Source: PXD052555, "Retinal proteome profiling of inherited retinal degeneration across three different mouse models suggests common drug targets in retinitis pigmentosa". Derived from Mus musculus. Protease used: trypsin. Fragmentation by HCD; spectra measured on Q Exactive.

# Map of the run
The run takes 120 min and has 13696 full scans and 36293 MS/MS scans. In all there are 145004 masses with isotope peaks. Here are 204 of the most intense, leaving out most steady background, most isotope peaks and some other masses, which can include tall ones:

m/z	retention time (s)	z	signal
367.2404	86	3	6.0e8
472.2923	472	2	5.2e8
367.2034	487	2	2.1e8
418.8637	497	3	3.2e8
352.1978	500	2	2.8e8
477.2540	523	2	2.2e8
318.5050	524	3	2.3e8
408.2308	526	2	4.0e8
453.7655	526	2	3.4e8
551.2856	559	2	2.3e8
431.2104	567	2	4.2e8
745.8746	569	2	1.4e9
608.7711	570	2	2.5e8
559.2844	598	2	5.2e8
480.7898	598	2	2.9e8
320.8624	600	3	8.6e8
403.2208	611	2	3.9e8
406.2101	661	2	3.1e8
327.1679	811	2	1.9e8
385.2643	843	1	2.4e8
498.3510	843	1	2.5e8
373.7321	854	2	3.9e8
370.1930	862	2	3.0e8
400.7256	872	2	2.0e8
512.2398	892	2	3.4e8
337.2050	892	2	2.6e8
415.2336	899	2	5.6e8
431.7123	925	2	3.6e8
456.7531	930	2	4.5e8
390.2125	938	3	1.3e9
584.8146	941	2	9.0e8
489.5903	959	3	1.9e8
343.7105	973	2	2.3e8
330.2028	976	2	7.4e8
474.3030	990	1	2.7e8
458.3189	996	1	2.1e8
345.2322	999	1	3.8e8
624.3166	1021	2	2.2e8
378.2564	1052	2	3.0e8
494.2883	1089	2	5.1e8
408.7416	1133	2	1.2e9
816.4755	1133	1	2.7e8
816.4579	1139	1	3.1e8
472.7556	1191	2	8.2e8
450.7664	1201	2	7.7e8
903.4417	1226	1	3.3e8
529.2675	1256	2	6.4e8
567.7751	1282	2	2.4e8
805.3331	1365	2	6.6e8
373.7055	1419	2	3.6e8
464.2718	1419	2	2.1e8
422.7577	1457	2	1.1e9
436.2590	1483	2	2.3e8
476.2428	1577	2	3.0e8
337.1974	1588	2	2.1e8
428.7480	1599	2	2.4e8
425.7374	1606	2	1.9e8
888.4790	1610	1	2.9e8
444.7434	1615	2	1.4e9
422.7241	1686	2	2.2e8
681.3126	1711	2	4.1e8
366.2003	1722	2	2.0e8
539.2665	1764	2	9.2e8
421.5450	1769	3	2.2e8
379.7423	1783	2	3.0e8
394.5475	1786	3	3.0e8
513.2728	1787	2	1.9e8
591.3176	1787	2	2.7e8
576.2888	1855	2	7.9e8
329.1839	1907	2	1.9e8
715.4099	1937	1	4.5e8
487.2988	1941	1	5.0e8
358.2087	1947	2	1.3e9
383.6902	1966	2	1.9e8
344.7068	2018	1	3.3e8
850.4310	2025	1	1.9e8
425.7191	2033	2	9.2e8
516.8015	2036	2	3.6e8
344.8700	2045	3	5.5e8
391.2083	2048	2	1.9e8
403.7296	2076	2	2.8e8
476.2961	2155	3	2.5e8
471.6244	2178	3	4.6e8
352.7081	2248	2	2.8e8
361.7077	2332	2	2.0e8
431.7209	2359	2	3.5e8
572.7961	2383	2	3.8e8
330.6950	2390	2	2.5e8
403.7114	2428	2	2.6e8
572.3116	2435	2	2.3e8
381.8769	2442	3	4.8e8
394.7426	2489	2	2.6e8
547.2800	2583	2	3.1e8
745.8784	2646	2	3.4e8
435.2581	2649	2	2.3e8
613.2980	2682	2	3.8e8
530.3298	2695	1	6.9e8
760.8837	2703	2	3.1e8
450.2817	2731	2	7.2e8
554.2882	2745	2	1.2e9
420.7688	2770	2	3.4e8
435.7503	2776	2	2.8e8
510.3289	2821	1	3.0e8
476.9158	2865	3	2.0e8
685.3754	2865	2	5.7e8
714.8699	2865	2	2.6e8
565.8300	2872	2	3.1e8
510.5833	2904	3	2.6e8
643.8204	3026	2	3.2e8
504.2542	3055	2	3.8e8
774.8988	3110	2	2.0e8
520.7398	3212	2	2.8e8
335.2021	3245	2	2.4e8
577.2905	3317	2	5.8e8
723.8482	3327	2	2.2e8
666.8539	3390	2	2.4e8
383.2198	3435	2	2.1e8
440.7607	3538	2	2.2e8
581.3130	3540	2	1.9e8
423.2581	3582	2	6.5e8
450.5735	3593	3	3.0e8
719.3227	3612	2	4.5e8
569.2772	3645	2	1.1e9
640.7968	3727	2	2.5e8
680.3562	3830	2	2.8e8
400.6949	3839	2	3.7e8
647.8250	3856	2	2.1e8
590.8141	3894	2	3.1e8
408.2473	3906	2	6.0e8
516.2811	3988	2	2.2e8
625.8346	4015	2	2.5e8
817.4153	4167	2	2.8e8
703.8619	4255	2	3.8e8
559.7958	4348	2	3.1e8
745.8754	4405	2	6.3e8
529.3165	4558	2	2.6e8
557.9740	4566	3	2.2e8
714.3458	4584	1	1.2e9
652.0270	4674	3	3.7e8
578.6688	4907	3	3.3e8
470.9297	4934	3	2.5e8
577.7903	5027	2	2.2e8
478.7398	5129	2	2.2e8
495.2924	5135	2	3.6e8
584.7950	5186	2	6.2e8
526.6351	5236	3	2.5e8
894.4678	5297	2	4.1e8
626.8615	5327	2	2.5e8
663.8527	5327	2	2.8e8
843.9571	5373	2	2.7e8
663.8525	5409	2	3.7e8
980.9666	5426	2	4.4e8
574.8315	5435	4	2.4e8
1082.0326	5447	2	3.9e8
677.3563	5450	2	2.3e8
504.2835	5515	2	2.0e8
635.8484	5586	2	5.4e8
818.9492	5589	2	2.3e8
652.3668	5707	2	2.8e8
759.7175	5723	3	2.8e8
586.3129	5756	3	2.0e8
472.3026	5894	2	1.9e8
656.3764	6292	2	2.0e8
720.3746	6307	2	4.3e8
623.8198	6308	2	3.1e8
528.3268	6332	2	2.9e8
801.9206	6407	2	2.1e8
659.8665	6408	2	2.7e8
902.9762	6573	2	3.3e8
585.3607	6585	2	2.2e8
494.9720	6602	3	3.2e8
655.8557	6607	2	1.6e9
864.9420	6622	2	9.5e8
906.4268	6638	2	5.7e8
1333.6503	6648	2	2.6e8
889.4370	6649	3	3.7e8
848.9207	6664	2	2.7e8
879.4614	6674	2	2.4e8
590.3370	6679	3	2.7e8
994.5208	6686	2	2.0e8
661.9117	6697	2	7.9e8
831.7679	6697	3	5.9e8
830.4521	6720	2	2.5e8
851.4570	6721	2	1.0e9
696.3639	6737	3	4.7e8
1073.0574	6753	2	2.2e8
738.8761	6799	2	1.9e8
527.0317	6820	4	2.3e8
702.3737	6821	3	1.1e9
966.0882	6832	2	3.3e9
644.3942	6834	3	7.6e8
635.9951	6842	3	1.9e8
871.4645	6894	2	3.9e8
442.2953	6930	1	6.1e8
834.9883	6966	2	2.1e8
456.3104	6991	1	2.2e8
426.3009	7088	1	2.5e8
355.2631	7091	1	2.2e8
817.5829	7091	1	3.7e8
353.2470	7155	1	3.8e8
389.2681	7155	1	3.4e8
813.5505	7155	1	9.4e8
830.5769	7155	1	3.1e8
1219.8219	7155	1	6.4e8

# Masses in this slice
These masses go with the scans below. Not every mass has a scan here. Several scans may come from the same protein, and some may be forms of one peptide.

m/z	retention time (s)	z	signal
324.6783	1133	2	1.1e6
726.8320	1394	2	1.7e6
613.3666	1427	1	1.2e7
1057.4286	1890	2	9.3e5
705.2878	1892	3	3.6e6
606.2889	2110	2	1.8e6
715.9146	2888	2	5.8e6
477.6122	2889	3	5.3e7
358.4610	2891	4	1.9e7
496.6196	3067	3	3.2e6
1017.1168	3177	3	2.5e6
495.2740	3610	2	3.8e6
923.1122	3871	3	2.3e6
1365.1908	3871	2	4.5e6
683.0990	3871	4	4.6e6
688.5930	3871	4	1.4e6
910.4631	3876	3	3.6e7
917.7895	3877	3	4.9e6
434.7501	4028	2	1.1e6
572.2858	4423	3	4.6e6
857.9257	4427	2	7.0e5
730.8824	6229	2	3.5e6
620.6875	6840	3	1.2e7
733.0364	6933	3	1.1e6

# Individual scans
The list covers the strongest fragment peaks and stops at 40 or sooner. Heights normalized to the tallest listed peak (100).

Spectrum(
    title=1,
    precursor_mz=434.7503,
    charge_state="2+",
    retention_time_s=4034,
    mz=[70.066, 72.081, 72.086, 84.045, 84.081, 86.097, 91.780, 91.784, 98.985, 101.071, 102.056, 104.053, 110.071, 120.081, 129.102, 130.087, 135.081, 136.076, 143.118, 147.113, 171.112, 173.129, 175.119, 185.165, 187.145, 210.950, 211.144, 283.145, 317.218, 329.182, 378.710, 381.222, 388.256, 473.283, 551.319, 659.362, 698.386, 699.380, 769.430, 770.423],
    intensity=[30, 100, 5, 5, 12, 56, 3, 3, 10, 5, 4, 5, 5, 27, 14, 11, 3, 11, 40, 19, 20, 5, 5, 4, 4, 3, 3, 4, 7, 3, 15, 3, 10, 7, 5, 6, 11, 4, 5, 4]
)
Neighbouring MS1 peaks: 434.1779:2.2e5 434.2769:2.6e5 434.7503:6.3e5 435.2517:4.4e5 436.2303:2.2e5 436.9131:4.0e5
Top candidate: VAFYAGLK (0.99)
Source protein: C1q-related factor (C1ql1, O88992)
Fragment matches:
72.081,imm V
84.081,imm K-NH3
86.097,imm L/I
120.081,imm F
129.102,y1-H2O+
130.087,y1-NH3+
136.076,imm Y
143.118,a2+
147.113,y1+
171.112,b2+
317.218,y3+
388.256,y4+
551.319,y5+
698.386,y6+
769.430,y7+

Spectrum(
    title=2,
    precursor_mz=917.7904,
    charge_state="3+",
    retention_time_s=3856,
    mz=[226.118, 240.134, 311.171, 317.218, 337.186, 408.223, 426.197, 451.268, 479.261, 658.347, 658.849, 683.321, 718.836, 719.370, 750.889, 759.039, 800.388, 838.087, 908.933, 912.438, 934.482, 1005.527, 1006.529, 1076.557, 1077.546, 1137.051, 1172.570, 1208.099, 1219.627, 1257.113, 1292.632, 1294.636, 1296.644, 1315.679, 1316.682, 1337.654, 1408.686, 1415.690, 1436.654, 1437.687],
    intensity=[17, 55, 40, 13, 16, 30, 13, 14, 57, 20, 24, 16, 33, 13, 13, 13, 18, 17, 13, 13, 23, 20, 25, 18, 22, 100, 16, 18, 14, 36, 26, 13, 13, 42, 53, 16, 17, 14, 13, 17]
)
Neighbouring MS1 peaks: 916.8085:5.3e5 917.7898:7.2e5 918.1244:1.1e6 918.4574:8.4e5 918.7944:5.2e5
Top candidate: APAPAAPAAAEPQAEAPAAAASSEQSVAVK, carrying a sodium ion in place of a proton (+21.982 Da) at an undetermined site (0.40)
Source protein: Brain acid soluble protein 1 (Basp1, Q91XV3), if the peptide is right
Fragment matches:
226.118,internal PQ
240.134,b3+
311.171,internal APAA
317.218,y3+
337.186,b4+
408.223,b5+
426.197,internal AEPQ
451.268,a6+
479.261,b6+
658.347,y14++
658.849,y14++ isotope
908.933,y19-NH3++
934.482,y9+
1005.527,y10+
1006.529,y10+ isotope
1076.557,y11+
1137.051,y24++
1172.570,y25++
1208.099,y26++
1315.679,y14+
1316.682,y14+ isotope

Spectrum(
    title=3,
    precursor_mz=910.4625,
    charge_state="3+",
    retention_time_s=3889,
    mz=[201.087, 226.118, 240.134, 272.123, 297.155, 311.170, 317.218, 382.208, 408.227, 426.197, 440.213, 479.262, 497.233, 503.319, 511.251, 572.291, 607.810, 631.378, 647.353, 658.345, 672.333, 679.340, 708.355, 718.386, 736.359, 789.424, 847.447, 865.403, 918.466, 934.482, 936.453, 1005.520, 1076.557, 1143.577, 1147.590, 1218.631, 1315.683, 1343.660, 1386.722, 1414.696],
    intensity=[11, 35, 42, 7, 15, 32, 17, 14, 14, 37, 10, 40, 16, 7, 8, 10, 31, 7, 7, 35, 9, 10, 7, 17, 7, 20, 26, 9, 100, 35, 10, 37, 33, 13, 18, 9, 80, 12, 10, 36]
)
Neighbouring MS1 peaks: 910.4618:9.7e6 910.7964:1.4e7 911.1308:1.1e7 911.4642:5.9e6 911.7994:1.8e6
Top candidate: APAPAAPAAAEPQAEAPAAAASSEQSVAVK (0.98)
Source protein: Brain acid soluble protein 1 (Basp1, Q91XV3)
Fragment matches:
201.087,internal AE
226.118,internal PQ
240.134,b3+
272.123,internal AAE
297.155,internal PQA
311.170,internal APAA
317.218,y3+
382.208,internal PAAAA
408.227,b5+
426.197,internal AEPQ
440.213,internal PAAAE
479.262,b6+
497.233,internal PQAEA
503.319,y5+
631.378,y6+
647.353,b8+
658.345,y14++
718.386,b9+
789.424,b10+
847.447,y8+
918.466,b11+
934.482,y9+
1005.520,y10+
1076.557,y11+
1143.577,b13+
1147.590,y12+
1218.631,y13+
1315.683,y14+
1343.660,b15+
1386.722,y15+
1414.696,b16+

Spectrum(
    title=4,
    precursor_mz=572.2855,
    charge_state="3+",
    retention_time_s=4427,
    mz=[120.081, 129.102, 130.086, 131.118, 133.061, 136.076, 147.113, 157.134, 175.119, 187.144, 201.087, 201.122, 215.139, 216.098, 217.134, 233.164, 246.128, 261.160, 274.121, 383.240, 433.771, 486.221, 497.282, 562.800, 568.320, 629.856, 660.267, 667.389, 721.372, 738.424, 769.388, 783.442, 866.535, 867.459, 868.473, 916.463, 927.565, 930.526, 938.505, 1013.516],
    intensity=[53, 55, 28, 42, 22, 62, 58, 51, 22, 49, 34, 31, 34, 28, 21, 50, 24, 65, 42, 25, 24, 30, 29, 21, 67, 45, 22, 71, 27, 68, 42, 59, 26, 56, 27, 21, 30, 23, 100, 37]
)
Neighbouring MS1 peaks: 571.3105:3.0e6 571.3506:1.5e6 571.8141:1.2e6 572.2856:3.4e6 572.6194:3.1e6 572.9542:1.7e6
Top candidate: IC[Carbamidomethyl]SSETVAEAVANHVK (0.99)
Source protein: Interphotoreceptor matrix proteoglycan 2 (Impg2, Q80XH2)
Fragment matches:
129.102,y1-H2O+
130.086,y1-NH3+
147.113,y1+
246.128,a2+
274.121,b2+
383.240,y3+
497.282,y4+
568.320,y5+
660.267,b6-H2O+
667.389,y6+
721.372,y14++
738.424,y7+
867.459,y8+
938.505,y9+

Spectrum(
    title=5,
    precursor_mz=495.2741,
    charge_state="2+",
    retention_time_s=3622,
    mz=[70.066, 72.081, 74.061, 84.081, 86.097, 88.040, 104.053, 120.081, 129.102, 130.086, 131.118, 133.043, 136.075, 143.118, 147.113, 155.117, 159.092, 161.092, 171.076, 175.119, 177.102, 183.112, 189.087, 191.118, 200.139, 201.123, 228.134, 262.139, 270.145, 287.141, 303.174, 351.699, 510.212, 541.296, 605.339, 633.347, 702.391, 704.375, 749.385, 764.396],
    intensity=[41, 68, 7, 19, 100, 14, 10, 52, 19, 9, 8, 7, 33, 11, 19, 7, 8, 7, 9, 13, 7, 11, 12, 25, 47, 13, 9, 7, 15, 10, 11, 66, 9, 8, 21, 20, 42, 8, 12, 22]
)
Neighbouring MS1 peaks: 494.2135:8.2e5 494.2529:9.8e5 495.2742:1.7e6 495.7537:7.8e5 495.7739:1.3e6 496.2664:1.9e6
Top candidate: TSVPPFSVR (0.99)
Source protein: Carbonic anhydrase 14 (Ca14, Q9WVT6)
Fragment matches:
70.066,imm P
72.081,imm V
74.061,a1+
120.081,imm F
161.092,a2+
171.076,b2-H2O+
175.119,y1+
189.087,b2+
270.145,b3-H2O+
303.174,y5++
351.699,y6++
605.339,y5+
702.391,y6+

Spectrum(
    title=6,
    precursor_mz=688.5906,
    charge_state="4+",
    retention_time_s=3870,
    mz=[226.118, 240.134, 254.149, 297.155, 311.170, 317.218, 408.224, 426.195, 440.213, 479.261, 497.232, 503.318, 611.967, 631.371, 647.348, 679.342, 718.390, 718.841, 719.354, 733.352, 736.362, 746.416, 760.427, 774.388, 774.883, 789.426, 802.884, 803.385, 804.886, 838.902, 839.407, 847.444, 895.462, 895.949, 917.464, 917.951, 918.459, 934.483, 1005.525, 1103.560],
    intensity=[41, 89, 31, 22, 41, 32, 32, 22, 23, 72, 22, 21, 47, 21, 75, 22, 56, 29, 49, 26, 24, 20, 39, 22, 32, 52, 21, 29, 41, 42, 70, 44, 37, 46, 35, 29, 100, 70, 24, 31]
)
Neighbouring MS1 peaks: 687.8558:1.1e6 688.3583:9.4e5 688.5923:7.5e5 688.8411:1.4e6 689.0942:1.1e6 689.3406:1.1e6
Against scan 3, this peptide measures about 21.97 Da heavier. Recurring here: scan 3's b10+, b11+, y3+, y5+, y6+, y8+, y9+ and y10+.
Top candidate: APAPAAPAAAEPQAEAPAAAASSEQSVAVK and a sodium ion in place of a proton (+21.982 Da), position not fixed by the fragments (0.90)
Source protein: Brain acid soluble protein 1 (Basp1, Q91XV3)
Fragment matches:
226.118,internal PQ
240.134,b3+
297.155,internal PQA
311.170,internal APAA
317.218,y3+
408.224,b5+
426.195,internal AEPQ
440.213,internal PAAAE
479.261,b6+
503.318,y5+
631.371,y6+
647.348,b8+
718.390,b9+
760.427,y7+
789.426,b10+
804.886,y17++
847.444,y8+
917.464,y19++
918.459,b11+
934.483,y9+
1005.525,y10+

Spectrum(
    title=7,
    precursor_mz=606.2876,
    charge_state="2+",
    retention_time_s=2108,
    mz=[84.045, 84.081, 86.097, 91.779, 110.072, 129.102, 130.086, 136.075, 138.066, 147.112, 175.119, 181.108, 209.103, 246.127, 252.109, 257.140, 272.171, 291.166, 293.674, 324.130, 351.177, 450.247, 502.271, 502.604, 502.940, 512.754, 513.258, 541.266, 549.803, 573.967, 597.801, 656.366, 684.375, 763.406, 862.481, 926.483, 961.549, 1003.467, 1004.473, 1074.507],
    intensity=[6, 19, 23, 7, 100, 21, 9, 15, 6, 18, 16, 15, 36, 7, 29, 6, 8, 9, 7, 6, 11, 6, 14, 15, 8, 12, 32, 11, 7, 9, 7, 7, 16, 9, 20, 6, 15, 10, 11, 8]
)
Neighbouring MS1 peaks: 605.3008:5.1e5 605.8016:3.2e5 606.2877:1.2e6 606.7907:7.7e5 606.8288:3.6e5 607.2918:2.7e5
Top candidate: HADYIASYGSK (0.99)
Source protein: Geranylgeranyl transferase type-2 subunit beta (Rabggtb, P53612)
Fragment matches:
84.081,imm K-NH3
86.097,imm L/I
110.072,imm H
129.102,y1-H2O+
130.086,y1-NH3+
136.075,imm Y
147.112,y1+
181.108,a2+
209.103,b2+
291.166,y3+
324.130,b3+
541.266,y5+
1003.467,y9+
1004.473,y9+ isotope
1074.507,y10+

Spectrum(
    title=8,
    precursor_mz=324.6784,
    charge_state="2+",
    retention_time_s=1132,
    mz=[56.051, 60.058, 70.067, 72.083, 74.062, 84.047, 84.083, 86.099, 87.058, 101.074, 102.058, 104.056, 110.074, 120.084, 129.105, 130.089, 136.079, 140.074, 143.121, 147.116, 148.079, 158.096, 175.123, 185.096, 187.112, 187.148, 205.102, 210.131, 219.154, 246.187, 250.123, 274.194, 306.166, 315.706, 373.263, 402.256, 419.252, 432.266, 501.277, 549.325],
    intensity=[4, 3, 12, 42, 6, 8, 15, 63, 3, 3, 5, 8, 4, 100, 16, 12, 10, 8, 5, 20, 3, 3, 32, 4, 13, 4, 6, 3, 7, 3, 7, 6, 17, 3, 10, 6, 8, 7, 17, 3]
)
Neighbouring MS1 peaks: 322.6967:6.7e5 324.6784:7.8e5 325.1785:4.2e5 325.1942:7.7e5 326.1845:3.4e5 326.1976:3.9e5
Top candidate: no reliable match

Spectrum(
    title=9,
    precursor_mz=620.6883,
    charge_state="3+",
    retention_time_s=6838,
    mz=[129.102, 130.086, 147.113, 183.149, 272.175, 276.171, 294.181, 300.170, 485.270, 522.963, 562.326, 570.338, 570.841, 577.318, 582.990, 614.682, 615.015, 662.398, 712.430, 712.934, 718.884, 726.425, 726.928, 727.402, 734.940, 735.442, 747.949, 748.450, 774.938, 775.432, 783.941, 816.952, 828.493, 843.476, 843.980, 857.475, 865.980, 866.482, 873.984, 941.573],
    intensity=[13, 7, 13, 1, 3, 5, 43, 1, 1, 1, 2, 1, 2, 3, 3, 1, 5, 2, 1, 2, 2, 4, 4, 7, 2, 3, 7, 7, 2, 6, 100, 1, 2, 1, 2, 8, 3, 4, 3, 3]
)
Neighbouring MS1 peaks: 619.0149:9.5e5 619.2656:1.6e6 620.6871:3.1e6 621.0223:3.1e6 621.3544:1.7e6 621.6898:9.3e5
Top candidate: LPFQRLVREIAQDFK (0.90)
Source protein: Histone H3.3 (H3-3a, P84244) (or a close relative)
Fragment matches:
129.102,y1-H2O+
130.086,y1-NH3+
147.113,y1+
183.149,a2+
276.171,y2-H2O+
294.181,y2+
570.338,b9++
570.841,b9++ isotope
582.990,y14+++
614.682,precursor-H2O+++
615.015,precursor-NH3+++
662.398,b11++
726.425,b12++
726.928,b12++ isotope
774.938,b13-H2O++
775.432,b13-NH3++
783.941,b13++
816.952,y13-NH3++
857.475,b14++
873.984,y14++

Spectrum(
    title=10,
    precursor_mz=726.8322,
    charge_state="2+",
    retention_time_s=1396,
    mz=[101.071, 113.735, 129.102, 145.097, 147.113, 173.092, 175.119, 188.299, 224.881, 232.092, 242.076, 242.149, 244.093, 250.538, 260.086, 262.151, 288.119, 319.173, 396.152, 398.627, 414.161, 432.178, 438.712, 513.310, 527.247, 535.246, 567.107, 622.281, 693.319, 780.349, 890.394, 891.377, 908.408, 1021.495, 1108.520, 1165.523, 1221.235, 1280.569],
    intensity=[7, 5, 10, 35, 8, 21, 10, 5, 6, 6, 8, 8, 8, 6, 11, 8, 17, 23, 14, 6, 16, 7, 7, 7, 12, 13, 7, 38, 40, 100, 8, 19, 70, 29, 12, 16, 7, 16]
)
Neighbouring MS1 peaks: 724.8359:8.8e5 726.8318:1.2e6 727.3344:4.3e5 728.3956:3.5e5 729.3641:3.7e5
Top candidate: TADGSLQSASSEGSR (0.99)
Source protein: Fragile X messenger ribonucleoprotein 1 (Fmr1, P35922)
Fragment matches:
101.071,imm Q
145.097,a2+
173.092,b2+
175.119,y1+
242.076,internal DGS-H2O
242.149,internal LQ
244.093,internal ADG
260.086,internal DGS
262.151,y2+
288.119,b3+
319.173,y3+
414.161,b5-H2O+
432.178,b5+
527.247,b6-H2O+
535.246,y5+
622.281,y6+
693.319,y7+
780.349,y8+
890.394,y9-H2O+
891.377,y9-NH3+
908.408,y9+
1021.495,y10+
1108.520,y11+
1280.569,y13+

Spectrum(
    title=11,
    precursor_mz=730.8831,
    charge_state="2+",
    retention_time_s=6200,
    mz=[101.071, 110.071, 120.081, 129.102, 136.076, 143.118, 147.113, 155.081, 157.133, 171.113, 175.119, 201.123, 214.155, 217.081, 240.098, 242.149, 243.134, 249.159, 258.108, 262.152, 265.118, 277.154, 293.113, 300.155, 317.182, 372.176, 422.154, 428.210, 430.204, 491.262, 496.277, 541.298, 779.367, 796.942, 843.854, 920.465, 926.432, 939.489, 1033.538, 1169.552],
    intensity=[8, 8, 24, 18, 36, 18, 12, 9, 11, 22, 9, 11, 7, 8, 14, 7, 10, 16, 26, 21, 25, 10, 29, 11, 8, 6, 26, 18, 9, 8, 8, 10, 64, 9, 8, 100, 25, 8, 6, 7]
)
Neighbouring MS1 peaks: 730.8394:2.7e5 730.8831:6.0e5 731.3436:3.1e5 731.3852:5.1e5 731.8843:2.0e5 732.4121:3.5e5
Top candidate: GLEQIPGFQC[Carbamidomethyl]LAK (0.99)
Source protein: Serine hydrolase RBBP9 (Rbbp9, O88851)
Fragment matches:
101.071,imm Q
120.081,imm F
129.102,y1-H2O+
143.118,a2+
147.113,y1+
171.113,b2+
201.123,y2-NH3+
300.155,b3+
428.210,b4+
491.262,y4+
541.298,b5+
920.465,y8+
1033.538,y9+

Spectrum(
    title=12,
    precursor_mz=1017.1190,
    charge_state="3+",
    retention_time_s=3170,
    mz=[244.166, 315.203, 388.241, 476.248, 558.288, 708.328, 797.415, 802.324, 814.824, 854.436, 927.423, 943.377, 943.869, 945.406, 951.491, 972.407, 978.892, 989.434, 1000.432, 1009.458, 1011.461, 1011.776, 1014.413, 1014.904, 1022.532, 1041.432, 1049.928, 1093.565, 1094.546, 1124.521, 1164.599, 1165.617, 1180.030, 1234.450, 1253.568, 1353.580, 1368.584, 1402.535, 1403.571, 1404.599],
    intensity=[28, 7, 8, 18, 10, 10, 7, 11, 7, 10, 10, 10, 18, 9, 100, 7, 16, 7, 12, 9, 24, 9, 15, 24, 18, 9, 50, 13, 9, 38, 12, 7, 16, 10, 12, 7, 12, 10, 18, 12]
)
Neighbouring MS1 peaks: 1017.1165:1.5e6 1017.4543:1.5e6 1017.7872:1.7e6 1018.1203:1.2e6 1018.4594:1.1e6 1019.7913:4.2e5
Top candidate: unassigned

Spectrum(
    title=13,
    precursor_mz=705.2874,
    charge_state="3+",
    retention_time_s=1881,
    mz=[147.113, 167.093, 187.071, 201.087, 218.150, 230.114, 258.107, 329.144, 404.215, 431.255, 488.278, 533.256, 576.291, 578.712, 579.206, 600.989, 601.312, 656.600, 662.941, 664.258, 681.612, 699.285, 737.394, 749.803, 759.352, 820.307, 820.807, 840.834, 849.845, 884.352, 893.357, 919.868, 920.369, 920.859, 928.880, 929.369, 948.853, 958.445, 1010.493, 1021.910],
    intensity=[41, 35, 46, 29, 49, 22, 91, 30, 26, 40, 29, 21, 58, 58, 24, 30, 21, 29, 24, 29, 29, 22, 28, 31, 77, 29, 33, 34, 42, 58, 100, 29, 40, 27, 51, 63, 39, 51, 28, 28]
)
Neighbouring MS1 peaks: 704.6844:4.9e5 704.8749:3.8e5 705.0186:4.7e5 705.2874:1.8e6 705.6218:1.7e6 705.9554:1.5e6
Top candidate: AGEASAESTGAADGAAPEEGEAK with a calcium ion in place of two protons (+37.947 Da); the site is not settled (0.90)
Source protein: Brain acid soluble protein 1 (Basp1, Q91XV3)
Fragment matches:
147.113,y1+
187.071,internal GE
201.087,internal EA
218.150,y2+
230.114,a3+
258.107,b3+
329.144,b4+
404.215,y4+
533.256,y5+
681.612,y22+++
699.285,precursor-H2O+++
749.803,y16++
759.352,y7+
840.834,y18-H2O++
849.845,y18++
884.352,y19-H2O++
893.357,y19++
919.868,y20-H2O++
920.369,y20-NH3++
928.880,y20++
958.445,y10+
1021.910,y22++

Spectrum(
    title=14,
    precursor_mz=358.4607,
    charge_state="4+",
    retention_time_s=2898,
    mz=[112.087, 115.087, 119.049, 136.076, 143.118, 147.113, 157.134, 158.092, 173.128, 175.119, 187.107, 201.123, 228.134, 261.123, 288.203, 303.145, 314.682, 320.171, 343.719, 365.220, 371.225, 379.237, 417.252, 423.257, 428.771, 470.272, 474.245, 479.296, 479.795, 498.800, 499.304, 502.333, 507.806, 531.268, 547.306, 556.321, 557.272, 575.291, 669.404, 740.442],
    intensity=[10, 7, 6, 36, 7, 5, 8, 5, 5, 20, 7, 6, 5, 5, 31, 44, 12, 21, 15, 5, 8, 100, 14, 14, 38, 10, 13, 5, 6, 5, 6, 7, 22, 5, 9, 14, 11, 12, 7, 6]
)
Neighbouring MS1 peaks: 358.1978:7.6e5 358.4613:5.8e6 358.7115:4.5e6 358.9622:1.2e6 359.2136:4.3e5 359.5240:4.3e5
Top candidate: YRPGTVALREIR (0.99)
Source protein: Histone H3.3 (H3-3a, P84244) (or a close relative)
Fragment matches:
112.087,imm R-NH3
136.076,imm Y
158.092,y1-NH3+
173.128,internal TV-CO
175.119,y1+
201.123,internal TV
288.203,y2+
303.145,b2-NH3+
320.171,b2+
343.719,y5++
371.225,y10+++
379.237,y6++
423.257,y11+++
428.771,y7++
470.272,internal ALRE
474.245,b4+
479.296,y8++
479.795,y8++ isotope
507.806,y9++
556.321,y4-NH3+
575.291,b5+
669.404,y5-NH3+
740.442,y6-NH3+

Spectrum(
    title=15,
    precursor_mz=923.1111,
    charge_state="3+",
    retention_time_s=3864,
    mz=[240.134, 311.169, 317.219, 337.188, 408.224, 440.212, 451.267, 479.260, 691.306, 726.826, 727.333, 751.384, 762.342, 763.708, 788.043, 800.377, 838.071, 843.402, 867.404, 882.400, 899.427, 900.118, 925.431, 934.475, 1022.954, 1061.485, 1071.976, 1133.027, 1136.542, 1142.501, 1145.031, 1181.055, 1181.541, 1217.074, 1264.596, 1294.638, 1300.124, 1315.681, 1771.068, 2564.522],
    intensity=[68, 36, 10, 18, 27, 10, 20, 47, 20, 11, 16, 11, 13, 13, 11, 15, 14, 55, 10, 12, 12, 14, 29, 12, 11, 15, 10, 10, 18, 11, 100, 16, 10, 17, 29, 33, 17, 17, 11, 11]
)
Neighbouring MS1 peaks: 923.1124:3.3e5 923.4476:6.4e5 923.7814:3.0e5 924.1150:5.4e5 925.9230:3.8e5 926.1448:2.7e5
Top candidate: APAPAAPAAAEPQAEAPAAAASSEQSVAVK with a calcium ion in place of two protons (+37.947 Da); the site is not settled (0.40)
Source protein: Brain acid soluble protein 1 (Basp1, Q91XV3), if the peptide is right
Fragment matches:
240.134,b3+
311.169,internal APAA
317.219,y3+
337.188,b4+
408.224,b5+
451.267,a6+
479.260,b6+
843.402,y27+++
899.427,y29+++
934.475,y9+
1136.542,y24-NH3++
1145.031,y24++
1181.541,b13+
1264.596,y27++
1300.124,y28++
1315.681,y14+

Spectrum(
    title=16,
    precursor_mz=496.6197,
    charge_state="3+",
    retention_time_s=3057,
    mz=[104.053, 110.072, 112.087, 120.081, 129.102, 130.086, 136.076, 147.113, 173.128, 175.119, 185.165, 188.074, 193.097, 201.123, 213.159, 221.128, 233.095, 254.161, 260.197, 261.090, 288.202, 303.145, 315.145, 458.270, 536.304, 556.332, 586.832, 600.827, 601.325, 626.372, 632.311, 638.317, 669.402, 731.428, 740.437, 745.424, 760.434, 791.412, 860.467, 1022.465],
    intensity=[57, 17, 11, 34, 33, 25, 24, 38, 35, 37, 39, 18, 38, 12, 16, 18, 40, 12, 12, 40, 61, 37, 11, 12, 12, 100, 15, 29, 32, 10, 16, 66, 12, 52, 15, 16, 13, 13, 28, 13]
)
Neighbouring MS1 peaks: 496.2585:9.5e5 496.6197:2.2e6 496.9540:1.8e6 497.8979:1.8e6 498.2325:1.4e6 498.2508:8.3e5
Top candidate: [Carbamidomethyl]-YRPGTVALREIR (0.35)
Source protein: Histone H3.3 (H3-3a, P84244) (or a close relative), if the peptide is right
Fragment matches:
112.087,imm R-NH3
136.076,imm Y
175.119,y1+
193.097,a1+
288.202,y2+
536.304,b9++
556.332,y10++
600.827,b10++
601.325,b10++ isotope
632.311,b5+
669.402,y5-NH3+
740.437,y6-NH3+

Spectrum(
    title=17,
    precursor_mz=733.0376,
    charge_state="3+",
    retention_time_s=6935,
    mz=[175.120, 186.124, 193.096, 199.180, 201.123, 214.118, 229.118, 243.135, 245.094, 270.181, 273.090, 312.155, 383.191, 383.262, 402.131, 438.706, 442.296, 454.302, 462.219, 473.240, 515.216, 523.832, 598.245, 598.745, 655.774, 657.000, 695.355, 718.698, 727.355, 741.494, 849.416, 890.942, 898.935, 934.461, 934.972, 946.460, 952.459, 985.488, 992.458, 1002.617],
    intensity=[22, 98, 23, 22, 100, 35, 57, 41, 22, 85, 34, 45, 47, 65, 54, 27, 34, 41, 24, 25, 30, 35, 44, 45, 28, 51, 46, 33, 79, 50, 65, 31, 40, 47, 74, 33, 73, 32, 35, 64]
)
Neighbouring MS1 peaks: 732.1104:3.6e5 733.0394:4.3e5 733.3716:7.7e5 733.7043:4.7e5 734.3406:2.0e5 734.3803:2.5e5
Top candidate: DLTAVSNNAGVDNFGLGLLLR with a calcium ion in place of two protons (+37.947 Da); the site is not settled (0.40)
Source protein: Succinyl-CoA:3-ketoacid coenzyme A transferase 1, mitochondrial (Oxct1, Q9D0K2), if the peptide is right
Fragment matches:
175.120,y1+
201.123,a2+
229.118,b2+
312.155,b3-H2O+
383.191,b4-H2O+
657.000,y19+++
727.355,precursor-NH3+++
741.494,y7+
849.416,y16++
898.935,y17++
934.461,y18++
1002.617,y9+

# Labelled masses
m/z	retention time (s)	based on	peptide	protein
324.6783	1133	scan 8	unlabelled	-
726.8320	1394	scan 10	TADGSLQSASSEGSR	Fmr1
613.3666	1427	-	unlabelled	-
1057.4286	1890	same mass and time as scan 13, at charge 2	AGEASAESTGAADGAAPEEGEAK with a calcium ion in place of two protons (+37.947 Da); the site is not settled	Basp1
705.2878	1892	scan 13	AGEASAESTGAADGAAPEEGEAK plus a calcium ion in place of two protons (+37.947 Da), site not determined	Basp1
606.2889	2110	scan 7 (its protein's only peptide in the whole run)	HADYIASYGSK	Rabggtb (rests on one peptide)
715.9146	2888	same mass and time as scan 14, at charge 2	YRPGTVALREIR	H3-3a (or a close relative)
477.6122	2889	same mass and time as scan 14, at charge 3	YRPGTVALREIR	H3-3a (or a close relative)
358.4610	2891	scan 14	YRPGTVALREIR	H3-3a (or a close relative)
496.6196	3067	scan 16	[Carbamidomethyl]-YRPGTVALREIR (only a guess)	H3-3a (or a close relative), if the peptide is right
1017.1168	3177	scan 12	unlabelled	-
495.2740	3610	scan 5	TSVPPFSVR	Ca14
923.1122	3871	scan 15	APAPAAPAAAEPQAEAPAAAASSEQSVAVK and a calcium ion in place of two protons (+37.947 Da), position not fixed by the fragments (only a guess)	Basp1, if the peptide is right
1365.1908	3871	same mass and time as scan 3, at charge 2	APAPAAPAAAEPQAEAPAAAASSEQSVAVK	Basp1
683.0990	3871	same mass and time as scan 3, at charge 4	APAPAAPAAAEPQAEAPAAAASSEQSVAVK	Basp1
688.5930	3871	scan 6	APAPAAPAAAEPQAEAPAAAASSEQSVAVK and a sodium ion in place of a proton (+21.982 Da), position not fixed by the fragments	Basp1
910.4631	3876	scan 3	APAPAAPAAAEPQAEAPAAAASSEQSVAVK	Basp1
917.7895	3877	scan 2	APAPAAPAAAEPQAEAPAAAASSEQSVAVK with a sodium ion in place of a proton (+21.982 Da); the site is not settled (only a guess)	Basp1, if the peptide is right
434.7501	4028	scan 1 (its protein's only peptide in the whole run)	VAFYAGLK	C1ql1 (rests on one peptide)
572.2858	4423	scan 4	IC[Carbamidomethyl]SSETVAEAVANHVK	Impg2
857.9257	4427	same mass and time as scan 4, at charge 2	IC[Carbamidomethyl]SSETVAEAVANHVK	Impg2
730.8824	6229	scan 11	GLEQIPGFQC[Carbamidomethyl]LAK	Rbbp9
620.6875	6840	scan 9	LPFQRLVREIAQDFK	H3-3a (or a close relative)
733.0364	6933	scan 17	DLTAVSNNAGVDNFGLGLLLR with a calcium ion in place of two protons (+37.947 Da) (unlocalised) (only a guess)	Oxct1, if the peptide is right

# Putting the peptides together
- Scans 3, 6 and 13: 2 peptides of Brain acid soluble protein 1 (Basp1, Q91XV3). These scans cover residues 124-146 and 196-225 of its 226 residues. Scans 2 and 15 may belong here too.
- Scans 9 and 14: 2 peptides of Histone H3.3 (H3-3a, P84244). These scans cover residues 42-53 and 66-80 of its 136 residues. Each could also come from a close relative. Scan 16 may belong here too.